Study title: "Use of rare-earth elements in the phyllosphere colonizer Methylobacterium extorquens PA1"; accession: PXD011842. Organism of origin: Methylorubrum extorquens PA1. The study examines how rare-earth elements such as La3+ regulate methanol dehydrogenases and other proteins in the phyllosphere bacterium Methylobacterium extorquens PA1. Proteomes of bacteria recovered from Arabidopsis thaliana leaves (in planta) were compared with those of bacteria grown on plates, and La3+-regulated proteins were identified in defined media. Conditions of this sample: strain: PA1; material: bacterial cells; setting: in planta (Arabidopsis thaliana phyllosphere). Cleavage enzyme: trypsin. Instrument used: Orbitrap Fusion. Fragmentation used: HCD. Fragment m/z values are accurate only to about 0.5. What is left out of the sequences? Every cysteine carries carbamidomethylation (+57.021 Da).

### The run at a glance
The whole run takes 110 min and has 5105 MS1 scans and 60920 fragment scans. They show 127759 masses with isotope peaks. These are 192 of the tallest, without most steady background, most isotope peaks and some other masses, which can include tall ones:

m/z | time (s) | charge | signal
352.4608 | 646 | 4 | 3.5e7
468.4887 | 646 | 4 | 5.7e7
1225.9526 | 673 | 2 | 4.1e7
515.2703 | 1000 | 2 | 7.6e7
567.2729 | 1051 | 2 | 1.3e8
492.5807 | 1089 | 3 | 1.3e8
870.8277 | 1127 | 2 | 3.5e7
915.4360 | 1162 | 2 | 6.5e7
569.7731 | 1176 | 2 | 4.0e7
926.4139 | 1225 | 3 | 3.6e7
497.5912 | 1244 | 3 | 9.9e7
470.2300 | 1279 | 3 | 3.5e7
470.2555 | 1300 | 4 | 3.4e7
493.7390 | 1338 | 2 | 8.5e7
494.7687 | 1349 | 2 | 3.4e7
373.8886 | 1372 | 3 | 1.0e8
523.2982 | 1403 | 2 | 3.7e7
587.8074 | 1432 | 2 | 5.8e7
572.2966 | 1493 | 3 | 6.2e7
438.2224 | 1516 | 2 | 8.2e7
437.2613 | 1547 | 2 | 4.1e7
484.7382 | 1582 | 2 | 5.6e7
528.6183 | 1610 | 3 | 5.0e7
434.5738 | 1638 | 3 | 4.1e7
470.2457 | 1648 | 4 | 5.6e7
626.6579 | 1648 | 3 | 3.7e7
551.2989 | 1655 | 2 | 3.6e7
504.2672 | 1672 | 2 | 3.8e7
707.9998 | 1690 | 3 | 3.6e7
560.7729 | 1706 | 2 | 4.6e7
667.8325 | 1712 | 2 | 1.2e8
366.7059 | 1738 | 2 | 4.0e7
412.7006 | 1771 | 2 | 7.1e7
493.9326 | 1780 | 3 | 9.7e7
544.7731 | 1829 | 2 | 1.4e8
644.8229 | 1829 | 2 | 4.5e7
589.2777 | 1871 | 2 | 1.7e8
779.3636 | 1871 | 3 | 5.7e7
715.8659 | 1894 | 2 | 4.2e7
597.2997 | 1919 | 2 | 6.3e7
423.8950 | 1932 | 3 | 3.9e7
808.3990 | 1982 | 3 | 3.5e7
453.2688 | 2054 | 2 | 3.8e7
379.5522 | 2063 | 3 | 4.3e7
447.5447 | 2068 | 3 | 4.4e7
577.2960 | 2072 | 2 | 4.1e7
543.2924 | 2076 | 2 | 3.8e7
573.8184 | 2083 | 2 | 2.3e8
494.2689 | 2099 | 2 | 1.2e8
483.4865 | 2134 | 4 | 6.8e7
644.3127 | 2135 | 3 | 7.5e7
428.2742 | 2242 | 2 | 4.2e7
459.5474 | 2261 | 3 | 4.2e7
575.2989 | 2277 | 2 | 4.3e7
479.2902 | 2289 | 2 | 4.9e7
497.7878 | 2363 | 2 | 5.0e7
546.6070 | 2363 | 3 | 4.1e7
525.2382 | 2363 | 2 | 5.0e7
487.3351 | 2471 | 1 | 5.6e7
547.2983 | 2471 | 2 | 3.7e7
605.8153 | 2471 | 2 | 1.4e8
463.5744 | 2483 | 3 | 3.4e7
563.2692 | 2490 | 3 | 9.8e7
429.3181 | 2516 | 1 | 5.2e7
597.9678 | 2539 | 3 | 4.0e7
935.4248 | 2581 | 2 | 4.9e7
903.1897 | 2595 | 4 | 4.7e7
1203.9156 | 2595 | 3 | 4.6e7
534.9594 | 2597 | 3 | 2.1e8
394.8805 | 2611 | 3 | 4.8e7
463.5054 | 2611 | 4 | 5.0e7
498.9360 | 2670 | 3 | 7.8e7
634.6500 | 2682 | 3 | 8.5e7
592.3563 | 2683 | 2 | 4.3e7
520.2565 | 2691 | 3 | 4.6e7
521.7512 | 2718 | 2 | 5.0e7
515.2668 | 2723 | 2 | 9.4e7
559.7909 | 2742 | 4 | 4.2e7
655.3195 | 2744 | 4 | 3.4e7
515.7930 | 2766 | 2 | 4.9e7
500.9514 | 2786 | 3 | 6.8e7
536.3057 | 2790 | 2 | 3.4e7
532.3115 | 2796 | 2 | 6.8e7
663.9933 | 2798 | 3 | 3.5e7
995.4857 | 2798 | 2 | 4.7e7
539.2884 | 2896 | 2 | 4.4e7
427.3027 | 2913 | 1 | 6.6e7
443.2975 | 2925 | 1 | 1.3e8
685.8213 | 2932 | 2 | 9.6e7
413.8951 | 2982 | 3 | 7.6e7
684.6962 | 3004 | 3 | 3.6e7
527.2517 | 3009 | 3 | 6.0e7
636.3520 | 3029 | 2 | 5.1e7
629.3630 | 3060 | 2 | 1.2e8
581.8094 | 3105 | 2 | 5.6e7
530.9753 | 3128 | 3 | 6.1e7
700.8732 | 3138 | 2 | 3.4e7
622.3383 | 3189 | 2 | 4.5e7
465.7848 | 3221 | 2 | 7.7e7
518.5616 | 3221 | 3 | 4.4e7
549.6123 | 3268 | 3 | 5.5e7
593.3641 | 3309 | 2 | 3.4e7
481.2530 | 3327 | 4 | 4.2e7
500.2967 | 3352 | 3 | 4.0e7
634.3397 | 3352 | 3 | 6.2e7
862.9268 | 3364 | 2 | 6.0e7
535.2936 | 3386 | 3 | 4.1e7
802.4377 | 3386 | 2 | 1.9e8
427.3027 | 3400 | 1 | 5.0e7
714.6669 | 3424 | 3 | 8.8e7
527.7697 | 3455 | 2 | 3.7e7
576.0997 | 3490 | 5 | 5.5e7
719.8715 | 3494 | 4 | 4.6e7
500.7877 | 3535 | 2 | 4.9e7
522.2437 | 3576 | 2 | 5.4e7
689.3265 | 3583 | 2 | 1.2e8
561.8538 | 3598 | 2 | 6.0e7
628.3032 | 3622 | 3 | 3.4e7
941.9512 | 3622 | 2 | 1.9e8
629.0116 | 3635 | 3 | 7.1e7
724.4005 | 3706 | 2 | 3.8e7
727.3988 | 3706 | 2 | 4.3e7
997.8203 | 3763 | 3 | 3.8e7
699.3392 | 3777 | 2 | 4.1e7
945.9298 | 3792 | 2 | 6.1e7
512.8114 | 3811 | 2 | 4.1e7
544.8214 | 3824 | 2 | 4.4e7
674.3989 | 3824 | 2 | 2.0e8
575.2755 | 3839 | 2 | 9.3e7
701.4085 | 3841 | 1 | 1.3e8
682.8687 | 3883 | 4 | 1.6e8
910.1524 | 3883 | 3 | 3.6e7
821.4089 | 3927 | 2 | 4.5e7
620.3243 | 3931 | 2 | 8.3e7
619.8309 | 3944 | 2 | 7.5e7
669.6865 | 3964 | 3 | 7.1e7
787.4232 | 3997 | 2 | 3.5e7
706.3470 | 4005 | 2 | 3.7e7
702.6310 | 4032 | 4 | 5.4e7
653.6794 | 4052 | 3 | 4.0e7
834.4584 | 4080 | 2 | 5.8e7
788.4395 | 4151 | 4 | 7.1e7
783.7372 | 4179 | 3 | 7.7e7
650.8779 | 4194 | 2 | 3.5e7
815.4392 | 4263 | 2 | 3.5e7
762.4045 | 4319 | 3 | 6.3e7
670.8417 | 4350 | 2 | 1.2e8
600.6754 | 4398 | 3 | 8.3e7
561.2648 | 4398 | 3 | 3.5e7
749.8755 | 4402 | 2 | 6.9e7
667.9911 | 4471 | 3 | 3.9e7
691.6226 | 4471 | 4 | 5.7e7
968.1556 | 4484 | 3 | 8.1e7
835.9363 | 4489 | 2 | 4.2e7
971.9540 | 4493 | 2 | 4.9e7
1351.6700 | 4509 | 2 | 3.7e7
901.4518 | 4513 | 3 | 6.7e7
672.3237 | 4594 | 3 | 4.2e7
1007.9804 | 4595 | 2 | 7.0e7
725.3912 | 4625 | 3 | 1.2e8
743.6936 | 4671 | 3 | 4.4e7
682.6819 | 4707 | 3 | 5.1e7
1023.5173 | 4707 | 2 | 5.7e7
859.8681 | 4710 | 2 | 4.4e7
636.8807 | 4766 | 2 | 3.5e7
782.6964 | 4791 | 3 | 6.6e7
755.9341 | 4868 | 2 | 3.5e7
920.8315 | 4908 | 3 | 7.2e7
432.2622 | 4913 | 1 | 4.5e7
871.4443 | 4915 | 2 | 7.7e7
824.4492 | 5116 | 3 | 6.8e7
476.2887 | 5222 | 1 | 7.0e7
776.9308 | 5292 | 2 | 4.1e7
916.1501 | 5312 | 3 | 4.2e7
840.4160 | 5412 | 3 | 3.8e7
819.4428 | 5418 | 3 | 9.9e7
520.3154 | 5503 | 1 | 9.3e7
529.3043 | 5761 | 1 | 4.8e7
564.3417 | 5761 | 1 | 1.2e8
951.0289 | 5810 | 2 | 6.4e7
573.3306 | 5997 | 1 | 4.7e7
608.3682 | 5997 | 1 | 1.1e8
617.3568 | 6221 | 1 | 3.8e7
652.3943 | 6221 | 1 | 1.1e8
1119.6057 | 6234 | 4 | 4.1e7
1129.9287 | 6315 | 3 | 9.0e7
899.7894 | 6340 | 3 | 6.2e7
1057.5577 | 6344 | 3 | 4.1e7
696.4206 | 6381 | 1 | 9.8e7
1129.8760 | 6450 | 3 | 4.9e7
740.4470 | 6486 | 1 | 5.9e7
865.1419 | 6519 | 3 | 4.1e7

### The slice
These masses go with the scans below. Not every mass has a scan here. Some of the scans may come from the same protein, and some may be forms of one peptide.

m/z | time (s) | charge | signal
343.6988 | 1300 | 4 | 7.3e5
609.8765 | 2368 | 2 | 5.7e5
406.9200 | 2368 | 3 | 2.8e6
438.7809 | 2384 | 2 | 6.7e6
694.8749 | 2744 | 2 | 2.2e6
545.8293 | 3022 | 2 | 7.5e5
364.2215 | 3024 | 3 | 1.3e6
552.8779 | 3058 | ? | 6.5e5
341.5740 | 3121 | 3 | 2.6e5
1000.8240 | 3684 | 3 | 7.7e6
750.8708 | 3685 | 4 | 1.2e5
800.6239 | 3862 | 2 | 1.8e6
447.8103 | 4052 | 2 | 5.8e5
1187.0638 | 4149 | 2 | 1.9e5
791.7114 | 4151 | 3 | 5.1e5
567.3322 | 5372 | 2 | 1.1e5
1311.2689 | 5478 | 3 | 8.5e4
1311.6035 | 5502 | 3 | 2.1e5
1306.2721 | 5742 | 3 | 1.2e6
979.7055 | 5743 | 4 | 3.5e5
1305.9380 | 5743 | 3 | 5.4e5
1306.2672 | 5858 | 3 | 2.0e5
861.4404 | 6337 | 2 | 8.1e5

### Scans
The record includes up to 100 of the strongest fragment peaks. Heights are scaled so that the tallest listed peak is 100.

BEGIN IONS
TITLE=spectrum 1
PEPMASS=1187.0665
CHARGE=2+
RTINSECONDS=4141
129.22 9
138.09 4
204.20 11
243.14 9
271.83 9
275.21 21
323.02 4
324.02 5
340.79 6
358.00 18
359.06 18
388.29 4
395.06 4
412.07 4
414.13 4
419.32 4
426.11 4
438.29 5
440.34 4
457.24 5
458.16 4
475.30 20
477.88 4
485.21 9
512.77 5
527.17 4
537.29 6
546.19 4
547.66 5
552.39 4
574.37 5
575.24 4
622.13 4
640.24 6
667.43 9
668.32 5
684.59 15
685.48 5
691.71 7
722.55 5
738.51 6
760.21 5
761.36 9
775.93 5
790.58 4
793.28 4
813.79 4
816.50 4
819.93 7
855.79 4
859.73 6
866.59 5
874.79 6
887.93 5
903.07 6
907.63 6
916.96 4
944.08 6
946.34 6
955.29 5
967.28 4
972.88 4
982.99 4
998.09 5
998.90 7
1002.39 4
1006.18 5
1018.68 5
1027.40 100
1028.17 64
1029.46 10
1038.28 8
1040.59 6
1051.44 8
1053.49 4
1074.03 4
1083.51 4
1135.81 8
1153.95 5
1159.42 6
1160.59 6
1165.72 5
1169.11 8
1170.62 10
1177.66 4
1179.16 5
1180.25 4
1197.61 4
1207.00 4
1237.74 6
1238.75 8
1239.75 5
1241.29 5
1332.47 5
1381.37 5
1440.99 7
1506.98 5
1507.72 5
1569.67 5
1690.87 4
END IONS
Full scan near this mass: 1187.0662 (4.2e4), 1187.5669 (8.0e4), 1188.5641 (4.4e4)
Interpretation: DNQVNLSYSDPSSQTYVSIAGK (prob. 0.90)
Peaks accounted for:
* 204.20 = y2
* 275.21 = y3
* 388.29 = y4
* 475.30 = y5
* 574.37 = y6
* 1053.49 = y10
* 1237.74 = y12
* 358.00 = b3
* 457.24 = b4
* 129.22 = y1-H2O
* 440.34 = b4-NH3
* 667.43 = b6-NH3
* 1507.72 = a14
* 668.32 = b6-NH3 isotope

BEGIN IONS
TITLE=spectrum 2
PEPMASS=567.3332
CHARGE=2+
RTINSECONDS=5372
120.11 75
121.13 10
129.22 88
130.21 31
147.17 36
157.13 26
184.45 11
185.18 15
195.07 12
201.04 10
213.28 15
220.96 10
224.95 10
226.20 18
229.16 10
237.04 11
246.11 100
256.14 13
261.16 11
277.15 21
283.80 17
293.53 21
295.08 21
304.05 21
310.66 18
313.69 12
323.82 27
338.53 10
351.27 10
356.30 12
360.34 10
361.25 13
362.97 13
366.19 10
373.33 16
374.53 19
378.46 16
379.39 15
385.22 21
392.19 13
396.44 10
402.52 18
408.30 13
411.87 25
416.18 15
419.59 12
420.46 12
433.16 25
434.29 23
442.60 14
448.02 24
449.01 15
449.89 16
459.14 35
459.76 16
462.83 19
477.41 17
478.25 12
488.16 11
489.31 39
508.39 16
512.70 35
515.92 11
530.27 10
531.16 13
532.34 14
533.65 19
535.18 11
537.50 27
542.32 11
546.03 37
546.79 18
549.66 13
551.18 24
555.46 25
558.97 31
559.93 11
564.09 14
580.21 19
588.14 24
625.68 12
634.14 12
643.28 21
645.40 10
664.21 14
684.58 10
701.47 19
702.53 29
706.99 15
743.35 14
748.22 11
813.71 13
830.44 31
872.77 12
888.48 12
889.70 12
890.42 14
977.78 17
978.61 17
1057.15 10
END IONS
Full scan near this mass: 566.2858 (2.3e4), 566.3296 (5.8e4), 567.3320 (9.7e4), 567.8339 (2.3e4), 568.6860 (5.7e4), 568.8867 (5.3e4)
Interpretation: [Carbamyl]-LFELVKDVK (prob. 0.90)
Peaks accounted for:
* 147.17 = y1
* 246.11 = y2
* 361.25 = y3
* 489.31 = y4
* 588.14 = y5
* 701.47 = y6
* 830.44 = y7
* 157.13 = b1
* 304.05 = b2
* 433.16 = b3
* 546.03 = b4
* 645.40 = b5
* 888.48 = b7
* 129.22 = a1 or y1-H2O
* 120.11 = imm. F

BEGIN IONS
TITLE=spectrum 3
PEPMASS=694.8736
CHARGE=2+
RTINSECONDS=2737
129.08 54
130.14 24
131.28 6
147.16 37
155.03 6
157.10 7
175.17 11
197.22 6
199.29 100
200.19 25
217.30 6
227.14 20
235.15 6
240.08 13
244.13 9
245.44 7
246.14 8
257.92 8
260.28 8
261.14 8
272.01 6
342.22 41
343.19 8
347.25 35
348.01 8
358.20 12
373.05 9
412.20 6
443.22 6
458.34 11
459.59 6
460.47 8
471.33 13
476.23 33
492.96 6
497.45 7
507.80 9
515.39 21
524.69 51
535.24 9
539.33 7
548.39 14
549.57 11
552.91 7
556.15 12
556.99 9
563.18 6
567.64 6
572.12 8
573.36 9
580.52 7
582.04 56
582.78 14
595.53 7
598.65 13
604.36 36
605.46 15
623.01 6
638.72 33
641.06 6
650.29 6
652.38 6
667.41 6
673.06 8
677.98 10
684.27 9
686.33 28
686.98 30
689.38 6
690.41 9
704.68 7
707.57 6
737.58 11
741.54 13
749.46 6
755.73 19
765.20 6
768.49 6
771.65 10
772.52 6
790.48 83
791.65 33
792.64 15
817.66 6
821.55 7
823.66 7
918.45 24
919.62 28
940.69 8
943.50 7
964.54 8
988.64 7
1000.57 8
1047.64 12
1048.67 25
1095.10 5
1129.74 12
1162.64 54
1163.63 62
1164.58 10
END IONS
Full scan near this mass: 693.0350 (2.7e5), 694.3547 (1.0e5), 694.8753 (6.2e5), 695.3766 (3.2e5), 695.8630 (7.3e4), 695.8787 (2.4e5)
Interpretation: LIDEKWQESLK (prob. 0.99)
Peaks accounted for:
* 147.16 = y1
* 260.28 = y2
* 347.25 = y3
* 476.23 = y4
* 604.36 = y5
* 790.48 = y6
* 918.45 = y7
* 1047.64 = y8
* 524.69 = y8++
* 1162.64 = y9
* 582.04 = y9++
* 638.72 = y10++
* 227.14 = b2
* 342.22 = b3
* 471.33 = b4
* 1129.74 = b9
* 129.08 = y1-H2O
* 458.34 = y4-H2O
* 768.49 = b6-NH3
* 199.29 = a2
* 443.22 = a4
* 605.46 = y5 isotope
* 791.65 = y6 isotope

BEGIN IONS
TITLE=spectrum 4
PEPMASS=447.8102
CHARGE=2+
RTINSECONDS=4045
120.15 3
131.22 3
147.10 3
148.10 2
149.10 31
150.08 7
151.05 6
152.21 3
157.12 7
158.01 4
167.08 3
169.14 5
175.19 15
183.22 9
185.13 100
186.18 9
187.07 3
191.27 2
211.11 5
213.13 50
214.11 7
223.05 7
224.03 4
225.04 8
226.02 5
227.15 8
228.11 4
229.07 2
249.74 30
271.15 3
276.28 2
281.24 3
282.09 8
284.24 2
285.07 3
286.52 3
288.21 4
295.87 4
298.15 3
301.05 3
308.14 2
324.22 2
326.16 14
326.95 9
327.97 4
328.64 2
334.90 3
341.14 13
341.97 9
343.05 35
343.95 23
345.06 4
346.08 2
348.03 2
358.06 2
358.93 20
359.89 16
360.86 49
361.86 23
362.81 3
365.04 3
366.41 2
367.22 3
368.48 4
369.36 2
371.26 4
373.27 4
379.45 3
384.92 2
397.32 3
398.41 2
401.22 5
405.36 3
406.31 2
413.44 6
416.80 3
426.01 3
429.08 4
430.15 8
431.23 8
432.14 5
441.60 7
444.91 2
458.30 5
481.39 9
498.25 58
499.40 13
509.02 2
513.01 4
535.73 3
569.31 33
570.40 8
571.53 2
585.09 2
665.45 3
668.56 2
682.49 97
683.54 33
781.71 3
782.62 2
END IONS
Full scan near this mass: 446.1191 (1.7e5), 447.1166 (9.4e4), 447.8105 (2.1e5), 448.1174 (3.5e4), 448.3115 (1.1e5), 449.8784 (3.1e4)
Interpretation: LVLAPILR (prob. 0.99)
Peaks accounted for:
* 175.19 = y1
* 288.21 = y2
* 401.22 = y3
* 498.25 = y4
* 249.74 = y4++
* 569.31 = y5
* 682.49 = y6
* 213.13 = b2
* 326.16 = b3
* 397.32 = b4
* 271.15 = y2-NH3
* 308.14 = b3-H2O
* 185.13 = a2
* 499.40 = y4 isotope
* 570.40 = y5 isotope
* 683.54 = y6 isotope

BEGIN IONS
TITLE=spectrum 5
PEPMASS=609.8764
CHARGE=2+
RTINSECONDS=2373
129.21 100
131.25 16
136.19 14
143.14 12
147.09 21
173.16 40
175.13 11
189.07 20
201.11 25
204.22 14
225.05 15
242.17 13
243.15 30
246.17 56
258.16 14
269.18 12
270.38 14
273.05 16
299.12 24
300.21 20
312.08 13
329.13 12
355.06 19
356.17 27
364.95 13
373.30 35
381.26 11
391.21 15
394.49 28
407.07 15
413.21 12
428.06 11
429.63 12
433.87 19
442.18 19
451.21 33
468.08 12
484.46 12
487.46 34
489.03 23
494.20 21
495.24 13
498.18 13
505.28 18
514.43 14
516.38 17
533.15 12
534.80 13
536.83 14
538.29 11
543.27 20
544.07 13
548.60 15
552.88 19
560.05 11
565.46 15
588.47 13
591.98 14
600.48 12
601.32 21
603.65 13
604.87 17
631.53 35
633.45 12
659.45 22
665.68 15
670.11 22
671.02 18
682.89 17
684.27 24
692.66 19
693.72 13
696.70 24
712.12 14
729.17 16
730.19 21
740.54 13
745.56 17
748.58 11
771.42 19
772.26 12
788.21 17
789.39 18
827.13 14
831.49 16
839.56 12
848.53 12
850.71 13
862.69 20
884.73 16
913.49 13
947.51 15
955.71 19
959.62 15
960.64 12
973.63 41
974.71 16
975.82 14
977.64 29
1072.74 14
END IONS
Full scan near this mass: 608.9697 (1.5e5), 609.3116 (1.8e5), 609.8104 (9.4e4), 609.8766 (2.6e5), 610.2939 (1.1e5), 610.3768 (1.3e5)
Compared with scan 2, this peptide measures about 85.09 Da heavier. The peaks in common include that scan's y1, y2 and y5. Shifted by that mass: scan 2's b1 to 242.17 (b2 here), b4 to 631.53 (b5 here), b7 to 973.63 (b8 here).
Interpretation: KLFELVKDVK (prob. 0.98)
Peaks accounted for:
* 147.09 = y1
* 246.17 = y2
* 588.47 = y5
* 977.64 = y8
* 242.17 = b2
* 631.53 = b5
* 973.63 = b8
* 487.46 = b8++
* 129.21 = y1-H2O
* 225.05 = b2-NH3
* 974.71 = b8 isotope

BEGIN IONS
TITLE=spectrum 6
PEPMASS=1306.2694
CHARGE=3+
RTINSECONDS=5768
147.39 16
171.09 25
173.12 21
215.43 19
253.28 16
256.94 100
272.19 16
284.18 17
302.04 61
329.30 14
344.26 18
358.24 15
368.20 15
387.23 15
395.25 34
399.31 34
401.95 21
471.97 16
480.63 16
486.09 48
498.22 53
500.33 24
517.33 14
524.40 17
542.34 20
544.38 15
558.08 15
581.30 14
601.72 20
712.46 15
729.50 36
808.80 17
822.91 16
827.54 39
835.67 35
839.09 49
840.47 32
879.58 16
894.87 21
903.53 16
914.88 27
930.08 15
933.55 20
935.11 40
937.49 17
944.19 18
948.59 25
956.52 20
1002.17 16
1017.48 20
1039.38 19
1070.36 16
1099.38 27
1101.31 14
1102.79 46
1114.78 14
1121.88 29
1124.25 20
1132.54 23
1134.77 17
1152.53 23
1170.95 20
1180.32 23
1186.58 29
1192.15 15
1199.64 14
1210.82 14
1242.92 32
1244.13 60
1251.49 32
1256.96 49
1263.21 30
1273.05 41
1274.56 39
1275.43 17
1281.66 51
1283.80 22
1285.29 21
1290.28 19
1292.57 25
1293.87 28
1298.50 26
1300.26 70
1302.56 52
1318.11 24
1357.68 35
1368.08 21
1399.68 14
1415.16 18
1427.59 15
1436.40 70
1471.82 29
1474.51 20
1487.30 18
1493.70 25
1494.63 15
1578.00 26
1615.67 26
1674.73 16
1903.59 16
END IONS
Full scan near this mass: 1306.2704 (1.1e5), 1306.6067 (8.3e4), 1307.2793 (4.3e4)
Interpretation: VAMLTTADQDGTLNSRPMWNNEIDEN[Deamidated]GDVWFFTK (prob. 0.45); else VAMLTTADQDGTLNSRPMWN[Deamidated]NEIDENGDVWFFTK (prob. 0.25); else VAMLTTADQDGTLNSRPMWNN[Deamidated]EIDENGDVWFFTK (prob. 0.15)
Same sequence; the site is what is uncertain.
Peaks accounted for (first sequence):
* 395.25 = y3
* 542.34 = y4
* 827.54 = y6
* 471.97 = y7++
* 500.33 = y8++
* 1114.78 = y9
* 1471.82 = y12
* 914.88 = y15++
* 1121.88 = y18++
* 1436.40 = y24++
* 1493.70 = y25++
* 1615.67 = y27++
* 1134.77 = y29+++
* 171.09 = b2
* 302.04 = b3
* 1674.73 = b16
* 284.18 = b3-H2O
* 498.22 = b5-H2O
* 1186.58 = b12-H2O
* 387.23 = a4

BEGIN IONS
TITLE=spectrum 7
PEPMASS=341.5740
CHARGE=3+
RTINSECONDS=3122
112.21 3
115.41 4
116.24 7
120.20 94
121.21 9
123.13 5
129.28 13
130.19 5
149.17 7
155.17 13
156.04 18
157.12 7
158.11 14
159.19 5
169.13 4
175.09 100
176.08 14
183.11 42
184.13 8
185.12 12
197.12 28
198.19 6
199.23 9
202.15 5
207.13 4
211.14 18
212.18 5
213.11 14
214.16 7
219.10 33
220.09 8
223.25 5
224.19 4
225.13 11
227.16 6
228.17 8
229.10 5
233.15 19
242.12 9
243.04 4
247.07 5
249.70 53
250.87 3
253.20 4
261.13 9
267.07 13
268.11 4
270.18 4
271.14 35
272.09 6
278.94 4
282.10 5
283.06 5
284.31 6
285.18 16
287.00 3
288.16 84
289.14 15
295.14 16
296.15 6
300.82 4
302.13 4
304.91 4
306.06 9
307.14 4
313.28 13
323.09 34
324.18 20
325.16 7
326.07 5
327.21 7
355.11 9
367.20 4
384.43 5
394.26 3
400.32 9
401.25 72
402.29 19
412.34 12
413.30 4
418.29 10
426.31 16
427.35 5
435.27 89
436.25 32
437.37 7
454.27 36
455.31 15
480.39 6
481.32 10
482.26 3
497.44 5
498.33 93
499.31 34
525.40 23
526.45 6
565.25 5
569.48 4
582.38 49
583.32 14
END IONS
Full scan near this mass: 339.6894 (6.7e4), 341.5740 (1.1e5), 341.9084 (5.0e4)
Against scan 4, the neutral mass is about 128.09 Da heavier. The peaks in common include scan 4's y1, y2, y3, y4 and y4++. Shifted by that mass: scan 4's b3 to 454.27 (b4 here), b4 to 525.40 (b5 here).
Interpretation: KLVLAPILR (prob. 0.99)
Peaks accounted for:
* 175.09 = y1
* 288.16 = y2
* 401.25 = y3
* 498.33 = y4
* 249.70 = y4++
* 285.18 = y5++
* 242.12 = b2
* 454.27 = b4
* 525.40 = b5
* 158.11 = y1-NH3
* 225.13 = b2-NH3
* 313.28 = a3
* 402.29 = y3 isotope
* 455.31 = b4 isotope
* 499.31 = y4 isotope
* 526.45 = b5 isotope

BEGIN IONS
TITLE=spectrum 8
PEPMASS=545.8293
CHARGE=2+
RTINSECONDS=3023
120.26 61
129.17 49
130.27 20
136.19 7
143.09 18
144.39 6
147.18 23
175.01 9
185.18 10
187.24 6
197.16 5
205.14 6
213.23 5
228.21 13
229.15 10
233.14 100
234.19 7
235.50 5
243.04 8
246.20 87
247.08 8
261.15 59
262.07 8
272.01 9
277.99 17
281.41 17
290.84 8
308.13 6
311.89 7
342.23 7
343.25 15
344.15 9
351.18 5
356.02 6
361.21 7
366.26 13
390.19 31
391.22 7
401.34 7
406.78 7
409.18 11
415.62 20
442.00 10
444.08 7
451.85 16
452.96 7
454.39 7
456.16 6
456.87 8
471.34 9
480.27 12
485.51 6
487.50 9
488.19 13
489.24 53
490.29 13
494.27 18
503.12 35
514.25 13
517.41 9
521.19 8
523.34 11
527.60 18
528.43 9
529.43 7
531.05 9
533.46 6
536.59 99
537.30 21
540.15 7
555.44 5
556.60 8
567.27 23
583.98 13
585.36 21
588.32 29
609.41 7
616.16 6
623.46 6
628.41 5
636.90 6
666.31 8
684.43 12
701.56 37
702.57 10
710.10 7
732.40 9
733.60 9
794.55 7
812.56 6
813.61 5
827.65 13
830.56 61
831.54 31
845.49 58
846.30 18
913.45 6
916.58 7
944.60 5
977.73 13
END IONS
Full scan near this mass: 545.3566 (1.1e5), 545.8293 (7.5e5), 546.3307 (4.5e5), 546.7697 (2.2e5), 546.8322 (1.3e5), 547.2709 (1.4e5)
Compared with scan 2, this peptide measures about 43.01 Da lighter. Shared peaks include scan 2's y1, y2, y3, y4, y5, y6 and y7. Shifted by that mass: that scan's b2 to 261.15, b3 to 390.19, b4 to 503.12, b7 to 845.49.
Interpretation: LFELVKDVK (prob. 0.99)
Peaks accounted for:
* 147.18 = y1
* 246.20 = y2
* 361.21 = y3
* 489.24 = y4
* 588.32 = y5
* 701.56 = y6
* 830.56 = y7
* 977.73 = y8
* 261.15 = b2
* 390.19 = b3
* 503.12 = b4
* 845.49 = b7
* 944.60 = b8
* 129.17 = y1-H2O
* 228.21 = y2-H2O
* 343.25 = y3-H2O
* 471.34 = y4-H2O
* 684.43 = y6-NH3
* 812.56 = y7-H2O
* 243.04 = b2-H2O
* 233.14 = a2
* 916.58 = a8
* 536.59 = precursor-H2O++
* 120.26 = imm. F
* 391.22 = b3 isotope
* 490.29 = y4 isotope
* 702.57 = y6 isotope
* 831.54 = y7 isotope
* 846.30 = b7 isotope

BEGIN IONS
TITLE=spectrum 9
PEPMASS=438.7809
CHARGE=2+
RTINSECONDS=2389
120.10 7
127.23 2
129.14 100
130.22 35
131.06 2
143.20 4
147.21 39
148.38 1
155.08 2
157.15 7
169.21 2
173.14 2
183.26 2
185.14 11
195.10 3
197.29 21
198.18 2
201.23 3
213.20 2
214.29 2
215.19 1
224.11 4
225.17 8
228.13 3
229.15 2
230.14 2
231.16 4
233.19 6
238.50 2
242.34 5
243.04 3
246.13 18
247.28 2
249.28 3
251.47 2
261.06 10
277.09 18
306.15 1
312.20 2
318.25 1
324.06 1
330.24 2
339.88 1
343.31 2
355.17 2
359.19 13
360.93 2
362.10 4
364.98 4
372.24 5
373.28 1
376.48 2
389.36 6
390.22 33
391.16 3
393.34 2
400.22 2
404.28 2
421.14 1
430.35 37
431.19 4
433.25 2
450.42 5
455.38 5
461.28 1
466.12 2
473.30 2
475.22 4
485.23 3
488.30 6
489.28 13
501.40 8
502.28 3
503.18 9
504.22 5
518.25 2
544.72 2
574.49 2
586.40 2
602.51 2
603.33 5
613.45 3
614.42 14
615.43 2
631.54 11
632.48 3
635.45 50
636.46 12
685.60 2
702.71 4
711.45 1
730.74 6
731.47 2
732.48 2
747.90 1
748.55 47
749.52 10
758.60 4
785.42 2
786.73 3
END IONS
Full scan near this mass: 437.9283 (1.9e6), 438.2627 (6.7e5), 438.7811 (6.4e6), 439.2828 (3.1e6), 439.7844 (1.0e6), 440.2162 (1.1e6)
Against scan 5, this peptide measures about 342.19 Da lighter. Shared peaks include that scan's b2, b5, y1 and y2. Moved by the same mass: scan 5's y8 to 635.45 (y5 here).
Interpretation: KLFELVK (prob. 0.99)
Peaks accounted for:
* 147.21 = y1
* 246.13 = y2
* 359.19 = y3
* 488.30 = y4
* 635.45 = y5
* 748.55 = y6
* 242.34 = b2
* 389.36 = b3
* 518.25 = b4
* 631.54 = b5
* 129.14 = y1-H2O
* 225.17 = b2-NH3
* 372.24 = b3-NH3
* 501.40 = b4-NH3
* 613.45 = b5-H2O
* 614.42 = b5-NH3
* 214.29 = a2
* 120.10 = imm. F
* 373.28 = b3-NH3 isotope
* 502.28 = b4-NH3 isotope
* 615.43 = b5-NH3 isotope
* 632.48 = b5 isotope
* 636.46 = y5 isotope
* 749.52 = y6 isotope

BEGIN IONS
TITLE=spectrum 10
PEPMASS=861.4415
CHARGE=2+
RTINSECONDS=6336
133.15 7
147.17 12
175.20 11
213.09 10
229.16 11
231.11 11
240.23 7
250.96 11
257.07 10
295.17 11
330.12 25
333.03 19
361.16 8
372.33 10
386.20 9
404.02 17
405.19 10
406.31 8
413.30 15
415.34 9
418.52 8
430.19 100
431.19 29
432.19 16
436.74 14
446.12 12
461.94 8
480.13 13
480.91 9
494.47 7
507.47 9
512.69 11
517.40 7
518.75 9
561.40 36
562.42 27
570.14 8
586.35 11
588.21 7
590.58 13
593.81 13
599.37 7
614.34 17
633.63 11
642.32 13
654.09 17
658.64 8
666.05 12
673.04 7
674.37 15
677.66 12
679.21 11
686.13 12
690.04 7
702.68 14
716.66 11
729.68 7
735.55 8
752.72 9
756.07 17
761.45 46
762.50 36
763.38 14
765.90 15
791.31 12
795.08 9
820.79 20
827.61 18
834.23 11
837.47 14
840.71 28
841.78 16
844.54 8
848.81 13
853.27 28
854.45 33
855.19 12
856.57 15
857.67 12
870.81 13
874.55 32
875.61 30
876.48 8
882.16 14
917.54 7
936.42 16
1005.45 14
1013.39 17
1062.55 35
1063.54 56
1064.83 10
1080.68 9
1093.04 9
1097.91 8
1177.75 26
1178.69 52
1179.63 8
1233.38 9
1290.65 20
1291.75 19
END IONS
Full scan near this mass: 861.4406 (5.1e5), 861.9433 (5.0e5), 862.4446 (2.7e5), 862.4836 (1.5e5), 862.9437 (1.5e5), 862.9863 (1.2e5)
Interpretation: AGVGFLDGMLSLMPSAR (prob. 0.99)
Peaks accounted for:
* 175.20 = y1
* 333.03 = y3
* 430.19 = y4
* 561.40 = y5
* 674.37 = y6
* 761.45 = y7
* 874.55 = y8
* 1005.45 = y9
* 1062.55 = y10
* 1177.75 = y11
* 1290.65 = y12
* 229.16 = y2-NH3
* 494.47 = y9-H2O++
* 642.32 = b7-H2O
* 517.40 = a6
* 431.19 = y4 isotope
* 1291.75 = y12 isotope

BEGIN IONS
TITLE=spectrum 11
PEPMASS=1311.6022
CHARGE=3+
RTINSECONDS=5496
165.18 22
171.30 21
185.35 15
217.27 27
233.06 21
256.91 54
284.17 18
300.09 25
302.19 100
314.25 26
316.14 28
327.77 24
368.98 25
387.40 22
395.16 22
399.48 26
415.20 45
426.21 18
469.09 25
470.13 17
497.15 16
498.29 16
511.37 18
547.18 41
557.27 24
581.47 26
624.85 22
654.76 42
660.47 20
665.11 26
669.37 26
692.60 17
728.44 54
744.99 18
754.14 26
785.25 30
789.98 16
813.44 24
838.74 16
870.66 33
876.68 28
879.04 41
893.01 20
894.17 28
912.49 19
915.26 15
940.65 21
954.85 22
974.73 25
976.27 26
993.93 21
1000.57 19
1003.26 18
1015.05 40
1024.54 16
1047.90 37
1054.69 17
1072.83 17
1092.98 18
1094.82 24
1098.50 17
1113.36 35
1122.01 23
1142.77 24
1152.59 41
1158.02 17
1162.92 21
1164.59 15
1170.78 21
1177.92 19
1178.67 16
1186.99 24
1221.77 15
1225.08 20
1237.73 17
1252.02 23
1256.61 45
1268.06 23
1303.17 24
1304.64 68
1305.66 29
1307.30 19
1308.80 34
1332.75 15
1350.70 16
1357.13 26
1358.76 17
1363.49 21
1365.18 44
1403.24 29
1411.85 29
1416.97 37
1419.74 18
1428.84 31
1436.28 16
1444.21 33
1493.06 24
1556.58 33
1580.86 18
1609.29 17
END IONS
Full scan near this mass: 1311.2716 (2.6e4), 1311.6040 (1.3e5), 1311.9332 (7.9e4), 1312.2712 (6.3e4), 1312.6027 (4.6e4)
Interpretation: VAMLTTADQDGTLNSRPM[Oxidation]WNN[Deamidated]EIDENGDVWFFTK (prob. 0.25); else VAMLTTADQDGTLNSRPM[Oxidation]WN[Deamidated]NEIDENGDVWFFTK (prob. 0.20); else VAMLTTADQDGTLNSRPM[Oxidation]WNNEIDEN[Deamidated]GDVWFFTK (prob. 0.20); else VAMLTTADQDGTLN[Deamidated]SRPM[Oxidation]WNNEIDENGDVWFFTK (prob. 0.05)
Same sequence; the site is what is uncertain.
Peaks accounted for (first sequence):
* 395.16 = y3
* 728.44 = y5
* 1113.36 = y9
* 1252.02 = y20++
* 1308.80 = y21++
* 1365.18 = y22++
* 1444.21 = y24++
* 171.30 = b2
* 302.19 = b3
* 415.20 = b4
* 284.17 = b3-H2O
* 498.29 = b5-H2O

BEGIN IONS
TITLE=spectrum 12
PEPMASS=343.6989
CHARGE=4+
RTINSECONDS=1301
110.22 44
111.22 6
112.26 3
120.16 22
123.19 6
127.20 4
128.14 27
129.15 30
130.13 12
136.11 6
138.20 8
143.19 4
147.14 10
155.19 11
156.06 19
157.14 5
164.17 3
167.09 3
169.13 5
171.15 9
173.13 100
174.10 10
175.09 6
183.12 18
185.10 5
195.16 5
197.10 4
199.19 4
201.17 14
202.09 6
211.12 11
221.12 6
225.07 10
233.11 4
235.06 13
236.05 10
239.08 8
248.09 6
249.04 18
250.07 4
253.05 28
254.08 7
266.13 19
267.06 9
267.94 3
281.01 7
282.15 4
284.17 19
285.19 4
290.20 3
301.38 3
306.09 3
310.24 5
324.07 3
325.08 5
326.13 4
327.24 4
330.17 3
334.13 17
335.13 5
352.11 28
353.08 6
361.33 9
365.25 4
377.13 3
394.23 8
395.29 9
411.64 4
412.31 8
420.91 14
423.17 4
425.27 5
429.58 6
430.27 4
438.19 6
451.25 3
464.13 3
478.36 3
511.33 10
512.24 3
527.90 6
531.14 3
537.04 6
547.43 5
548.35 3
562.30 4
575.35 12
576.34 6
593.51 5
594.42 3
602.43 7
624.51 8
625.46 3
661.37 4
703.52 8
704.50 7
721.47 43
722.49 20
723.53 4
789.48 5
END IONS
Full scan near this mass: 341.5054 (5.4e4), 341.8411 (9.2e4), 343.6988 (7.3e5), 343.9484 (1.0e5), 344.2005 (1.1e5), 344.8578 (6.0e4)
Interpretation: VTVVDHPLVQHK (prob. 0.99)
Peaks accounted for:
* 147.14 = y1
* 284.17 = y2
* 412.31 = y3
* 511.33 = y4
* 624.51 = y5
* 721.47 = y6
* 361.33 = y6++
* 201.17 = b2
* 129.15 = y1-H2O
* 266.13 = y2-H2O
* 394.23 = y3-H2O
* 395.29 = y3-NH3
* 183.12 = b2-H2O
* 173.13 = a2
* 110.22 = imm. H
* 512.24 = y4 isotope
* 625.46 = y5 isotope
* 722.49 = y6 isotope

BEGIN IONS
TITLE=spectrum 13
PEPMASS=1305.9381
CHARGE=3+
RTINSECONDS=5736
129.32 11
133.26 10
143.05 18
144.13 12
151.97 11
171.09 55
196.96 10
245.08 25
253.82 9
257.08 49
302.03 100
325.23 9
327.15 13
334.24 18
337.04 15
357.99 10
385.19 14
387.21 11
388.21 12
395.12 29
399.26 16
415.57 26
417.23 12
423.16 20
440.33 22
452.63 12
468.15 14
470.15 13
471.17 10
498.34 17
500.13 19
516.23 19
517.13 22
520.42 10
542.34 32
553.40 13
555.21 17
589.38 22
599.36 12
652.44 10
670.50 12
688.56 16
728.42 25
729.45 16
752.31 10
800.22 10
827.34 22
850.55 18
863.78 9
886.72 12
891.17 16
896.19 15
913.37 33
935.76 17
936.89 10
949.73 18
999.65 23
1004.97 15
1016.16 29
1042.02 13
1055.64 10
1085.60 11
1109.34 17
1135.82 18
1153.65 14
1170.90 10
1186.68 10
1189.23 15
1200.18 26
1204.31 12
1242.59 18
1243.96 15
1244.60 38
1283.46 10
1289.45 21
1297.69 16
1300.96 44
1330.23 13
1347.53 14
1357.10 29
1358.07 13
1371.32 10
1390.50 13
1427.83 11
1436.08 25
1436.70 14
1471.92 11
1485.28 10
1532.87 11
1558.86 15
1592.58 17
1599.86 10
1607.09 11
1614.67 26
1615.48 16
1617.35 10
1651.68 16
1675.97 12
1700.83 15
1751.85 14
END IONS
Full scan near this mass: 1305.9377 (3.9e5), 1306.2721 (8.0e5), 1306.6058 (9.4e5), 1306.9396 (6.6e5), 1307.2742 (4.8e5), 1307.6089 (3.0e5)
Interpretation: VAMLTTADQDGTLNSRPMWNNEIDENGDVWFFTK (prob. 0.90)
Peaks accounted for:
* 395.12 = y3
* 542.34 = y4
* 728.42 = y5
* 827.34 = y6
* 999.65 = y8
* 1242.59 = y10
* 1599.86 = y13
* 1357.10 = y22++
* 1436.08 = y24++
* 1614.67 = y27++
* 1700.83 = y29++
* 171.09 = b2
* 302.03 = b3
* 516.23 = b5
* 886.72 = b17++
* 498.34 = b5-H2O
* 599.36 = b6-H2O
* 913.37 = b9-H2O
* 143.05 = a2
* 800.22 = y19+++ or y13++
* 729.45 = y5 isotope

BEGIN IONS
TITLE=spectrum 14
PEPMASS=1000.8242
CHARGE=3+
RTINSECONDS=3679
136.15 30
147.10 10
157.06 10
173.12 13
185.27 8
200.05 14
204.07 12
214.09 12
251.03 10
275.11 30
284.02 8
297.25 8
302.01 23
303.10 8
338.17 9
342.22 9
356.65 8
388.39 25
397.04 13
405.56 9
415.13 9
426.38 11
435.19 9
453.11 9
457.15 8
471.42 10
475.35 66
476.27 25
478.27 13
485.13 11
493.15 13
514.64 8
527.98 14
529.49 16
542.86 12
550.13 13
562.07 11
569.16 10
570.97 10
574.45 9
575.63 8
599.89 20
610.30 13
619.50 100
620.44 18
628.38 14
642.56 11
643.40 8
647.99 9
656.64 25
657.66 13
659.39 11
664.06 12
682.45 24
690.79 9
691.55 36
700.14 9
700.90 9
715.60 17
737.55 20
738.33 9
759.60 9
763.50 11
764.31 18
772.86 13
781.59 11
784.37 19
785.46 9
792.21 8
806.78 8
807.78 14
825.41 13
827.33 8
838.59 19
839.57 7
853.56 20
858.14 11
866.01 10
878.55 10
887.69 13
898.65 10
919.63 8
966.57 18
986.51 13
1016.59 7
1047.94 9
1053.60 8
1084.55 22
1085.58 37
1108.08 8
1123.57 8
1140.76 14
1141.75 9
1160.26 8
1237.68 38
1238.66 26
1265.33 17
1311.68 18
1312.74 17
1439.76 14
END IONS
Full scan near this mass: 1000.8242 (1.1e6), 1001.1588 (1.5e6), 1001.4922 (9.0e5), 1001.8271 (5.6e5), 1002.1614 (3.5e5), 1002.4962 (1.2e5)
Compared with scan 1, the neutral mass is about 627.33 Da heavier. The peaks in common include scan 1's y2, y3, y4, y5, y6, y10 and y12. Shifted by that mass: scan 1's b4 to 1084.55 (b10 here).
Interpretation: TAEIGRDNQVNLSYSDPSSQTYVSIAGK (prob. 0.99)
Peaks accounted for:
* 147.10 = y1
* 204.07 = y2
* 275.11 = y3
* 388.39 = y4
* 475.35 = y5
* 574.45 = y6
* 737.55 = y7
* 838.59 = y8
* 966.57 = y9
* 1053.60 = y10
* 1140.76 = y11
* 570.97 = y11++
* 1237.68 = y12
* 619.50 = y12++
* 1439.76 = y14
* 1265.33 = y23++
* 173.12 = b2
* 302.01 = b3
* 415.13 = b4
* 628.38 = b6
* 1084.55 = b10
* 542.86 = b10++
* 599.89 = b11++
* 1311.68 = b12
* 656.64 = b12++
* 700.14 = b13++
* 781.59 = b14++
* 1123.57 = y11-NH3 or b21-H2O++
* 136.15 = imm. Y
* 476.27 = y5 isotope
* 1141.75 = y11 isotope
* 1238.66 = y12 isotope
* 1312.74 = b12 isotope

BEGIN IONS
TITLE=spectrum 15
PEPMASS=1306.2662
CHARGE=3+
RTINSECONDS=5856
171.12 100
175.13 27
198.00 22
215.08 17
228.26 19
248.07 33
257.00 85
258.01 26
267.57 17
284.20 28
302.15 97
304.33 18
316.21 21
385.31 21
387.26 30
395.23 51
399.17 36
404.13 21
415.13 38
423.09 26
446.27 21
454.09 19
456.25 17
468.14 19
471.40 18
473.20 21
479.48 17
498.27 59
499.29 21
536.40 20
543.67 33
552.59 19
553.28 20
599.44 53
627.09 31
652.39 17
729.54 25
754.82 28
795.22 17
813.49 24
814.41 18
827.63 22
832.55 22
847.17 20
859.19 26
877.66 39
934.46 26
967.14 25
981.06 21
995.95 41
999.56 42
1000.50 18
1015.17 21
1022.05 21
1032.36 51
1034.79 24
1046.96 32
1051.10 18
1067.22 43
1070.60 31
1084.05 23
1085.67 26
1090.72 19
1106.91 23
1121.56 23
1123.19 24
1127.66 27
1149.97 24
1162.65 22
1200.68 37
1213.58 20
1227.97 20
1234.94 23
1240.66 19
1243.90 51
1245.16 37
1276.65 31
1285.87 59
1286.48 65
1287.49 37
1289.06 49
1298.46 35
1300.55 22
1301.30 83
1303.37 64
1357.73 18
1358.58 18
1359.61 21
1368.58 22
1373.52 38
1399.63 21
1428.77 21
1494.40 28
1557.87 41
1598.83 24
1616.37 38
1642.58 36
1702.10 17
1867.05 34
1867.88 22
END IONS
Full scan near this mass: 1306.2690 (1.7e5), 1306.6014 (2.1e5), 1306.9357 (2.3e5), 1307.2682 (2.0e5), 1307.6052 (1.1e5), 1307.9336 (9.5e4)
Relative to scan 13, this peptide measures about 0.98 Da heavier. The peaks in common include that scan's b2, b3, y3 and y8.
Interpretation: VAMLTTADQDGTLNSRPMWNNEIDEN[Deamidated]GDVWFFTK (prob. 0.70)
Peaks accounted for:
* 248.07 = y2
* 395.23 = y3
* 999.56 = y8
* 1358.58 = y11
* 1243.90 = y20++
* 1557.87 = y26++
* 171.12 = b2
* 302.15 = b3
* 415.13 = b4
* 284.20 = b3-H2O
* 498.27 = b5-H2O
* 877.66 = b17-H2O++
* 499.29 = b5-H2O isotope
* 1000.50 = y8 isotope

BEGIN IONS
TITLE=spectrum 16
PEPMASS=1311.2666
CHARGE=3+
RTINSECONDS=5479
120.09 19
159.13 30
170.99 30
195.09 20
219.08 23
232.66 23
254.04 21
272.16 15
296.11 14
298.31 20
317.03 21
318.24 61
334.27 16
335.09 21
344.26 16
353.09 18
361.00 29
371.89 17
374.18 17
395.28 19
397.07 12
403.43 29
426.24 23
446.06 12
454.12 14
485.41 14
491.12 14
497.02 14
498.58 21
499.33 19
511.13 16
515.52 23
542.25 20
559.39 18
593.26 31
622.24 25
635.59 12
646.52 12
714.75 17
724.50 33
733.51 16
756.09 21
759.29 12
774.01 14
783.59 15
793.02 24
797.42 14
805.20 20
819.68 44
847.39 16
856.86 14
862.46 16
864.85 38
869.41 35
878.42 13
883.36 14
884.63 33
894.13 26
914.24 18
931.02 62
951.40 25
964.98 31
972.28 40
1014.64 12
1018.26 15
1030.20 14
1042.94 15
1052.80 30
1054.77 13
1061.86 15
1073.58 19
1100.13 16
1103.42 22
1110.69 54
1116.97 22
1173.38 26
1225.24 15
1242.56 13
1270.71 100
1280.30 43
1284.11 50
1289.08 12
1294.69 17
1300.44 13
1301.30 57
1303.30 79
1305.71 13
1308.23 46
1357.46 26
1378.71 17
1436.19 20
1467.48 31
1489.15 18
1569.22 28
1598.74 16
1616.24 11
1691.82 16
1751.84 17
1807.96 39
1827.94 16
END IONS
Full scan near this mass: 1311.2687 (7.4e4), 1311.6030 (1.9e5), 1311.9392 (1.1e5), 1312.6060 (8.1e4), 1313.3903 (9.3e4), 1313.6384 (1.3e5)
Against scan 13, the neutral mass is about 15.99 Da heavier. Recurring here: scan 13's b2, y3, y4 and y10. Shifted by that mass: that scan's b3 to 318.24.
Interpretation: VAM[Oxidation]LTTADQDGTLNSRPMWNNEIDENGDVWFFTK (prob. 0.65); else VAMLTTADQDGTLNSRPM[Oxidation]WNNEIDENGDVWFFTK (prob. 0.20)
Same sequence; the site is what is uncertain.
Peaks accounted for (first sequence):
* 395.28 = y3
* 542.25 = y4
* 1242.56 = y10
* 1827.94 = y15
* 1300.44 = y21++
* 1807.96 = y31++
* 170.99 = b2
* 318.24 = b3
* 819.68 = b8
* 724.50 = b14++
* 1467.48 = b26++
* 120.09 = imm. F
* 159.13 = imm. W

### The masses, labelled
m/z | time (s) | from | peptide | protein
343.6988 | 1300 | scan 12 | VTVVDHPLVQHK | upp
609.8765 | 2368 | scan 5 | KLFELVKDVK | Putative general stress protein (A0A1S1PA54)
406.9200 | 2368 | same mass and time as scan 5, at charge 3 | KLFELVKDVK | Putative general stress protein (A0A1S1PA54)
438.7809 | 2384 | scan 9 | KLFELVK | Putative general stress protein (A0A1S1PA54)
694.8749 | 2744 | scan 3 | LIDEKWQESLK | Putative general stress protein (A0A1S1PA54)
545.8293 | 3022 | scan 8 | LFELVKDVK | Putative general stress protein (A0A1S1PA54)
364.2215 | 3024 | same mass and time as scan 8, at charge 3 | LFELVKDVK | Putative general stress protein (A0A1S1PA54)
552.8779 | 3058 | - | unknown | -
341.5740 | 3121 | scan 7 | KLVLAPILR | upp
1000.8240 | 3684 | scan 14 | TAEIGRDNQVNLSYSDPSSQTYVSIAGK | Putative general stress protein (A0A1S1PA54)
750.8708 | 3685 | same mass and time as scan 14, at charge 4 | TAEIGRDNQVNLSYSDPSSQTYVSIAGK | Putative general stress protein (A0A1S1PA54)
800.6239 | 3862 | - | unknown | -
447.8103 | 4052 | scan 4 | LVLAPILR | upp
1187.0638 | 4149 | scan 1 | DNQVNLSYSDPSSQTYVSIAGK | Putative general stress protein (A0A1S1PA54)
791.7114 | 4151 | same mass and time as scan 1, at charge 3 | DNQVNLSYSDPSSQTYVSIAGK | Putative general stress protein (A0A1S1PA54)
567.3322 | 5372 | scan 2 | [Carbamyl]-LFELVKDVK | Putative general stress protein (A0A1S1PA54)
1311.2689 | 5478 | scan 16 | VAM[Oxidation]LTTADQDGTLNSRPMWNNEIDENGDVWFFTK (site uncertain) | Putative general stress protein (A0A1S1PA54)
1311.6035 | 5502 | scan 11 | VAMLTTADQDGTLNSRPM[Oxidation]WNN[Deamidated]EIDENGDVWFFTK (only a guess) | Putative general stress protein (A0A1S1PA54), if the peptide is right
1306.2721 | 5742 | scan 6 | VAMLTTADQDGTLNSRPMWNNEIDEN[Deamidated]GDVWFFTK (site uncertain) | Putative general stress protein (A0A1S1PA54)
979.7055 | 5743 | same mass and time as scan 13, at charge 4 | VAMLTTADQDGTLNSRPMWNNEIDENGDVWFFTK | Putative general stress protein (A0A1S1PA54)
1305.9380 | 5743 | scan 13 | VAMLTTADQDGTLNSRPMWNNEIDENGDVWFFTK | Putative general stress protein (A0A1S1PA54)
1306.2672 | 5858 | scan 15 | VAMLTTADQDGTLNSRPMWNNEIDEN[Deamidated]GDVWFFTK (uncertain) | Putative general stress protein (A0A1S1PA54), if the peptide is right
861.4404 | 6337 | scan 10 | AGVGFLDGMLSLMPSAR | upp

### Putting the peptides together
- Scans 1, 2, 3, 5, 6, 8, 9, 13, 14 and 16: 7 peptides of Putative general stress protein (BK022_09425, A0A1S1PA54, Methylorubrum extorquens). These scans cover residues 14-57, 63-90 and 99-109 of its 167 residues. Scans 11 and 15 may belong here too.
- Scans 4, 7, 10 and 12: 4 peptides of Uracil phosphoribosyltransferase (upp, A0A1P8QWE4, Methylorubrum extorquens). These scans cover residues 11-22 and 78-103 of its 216 residues.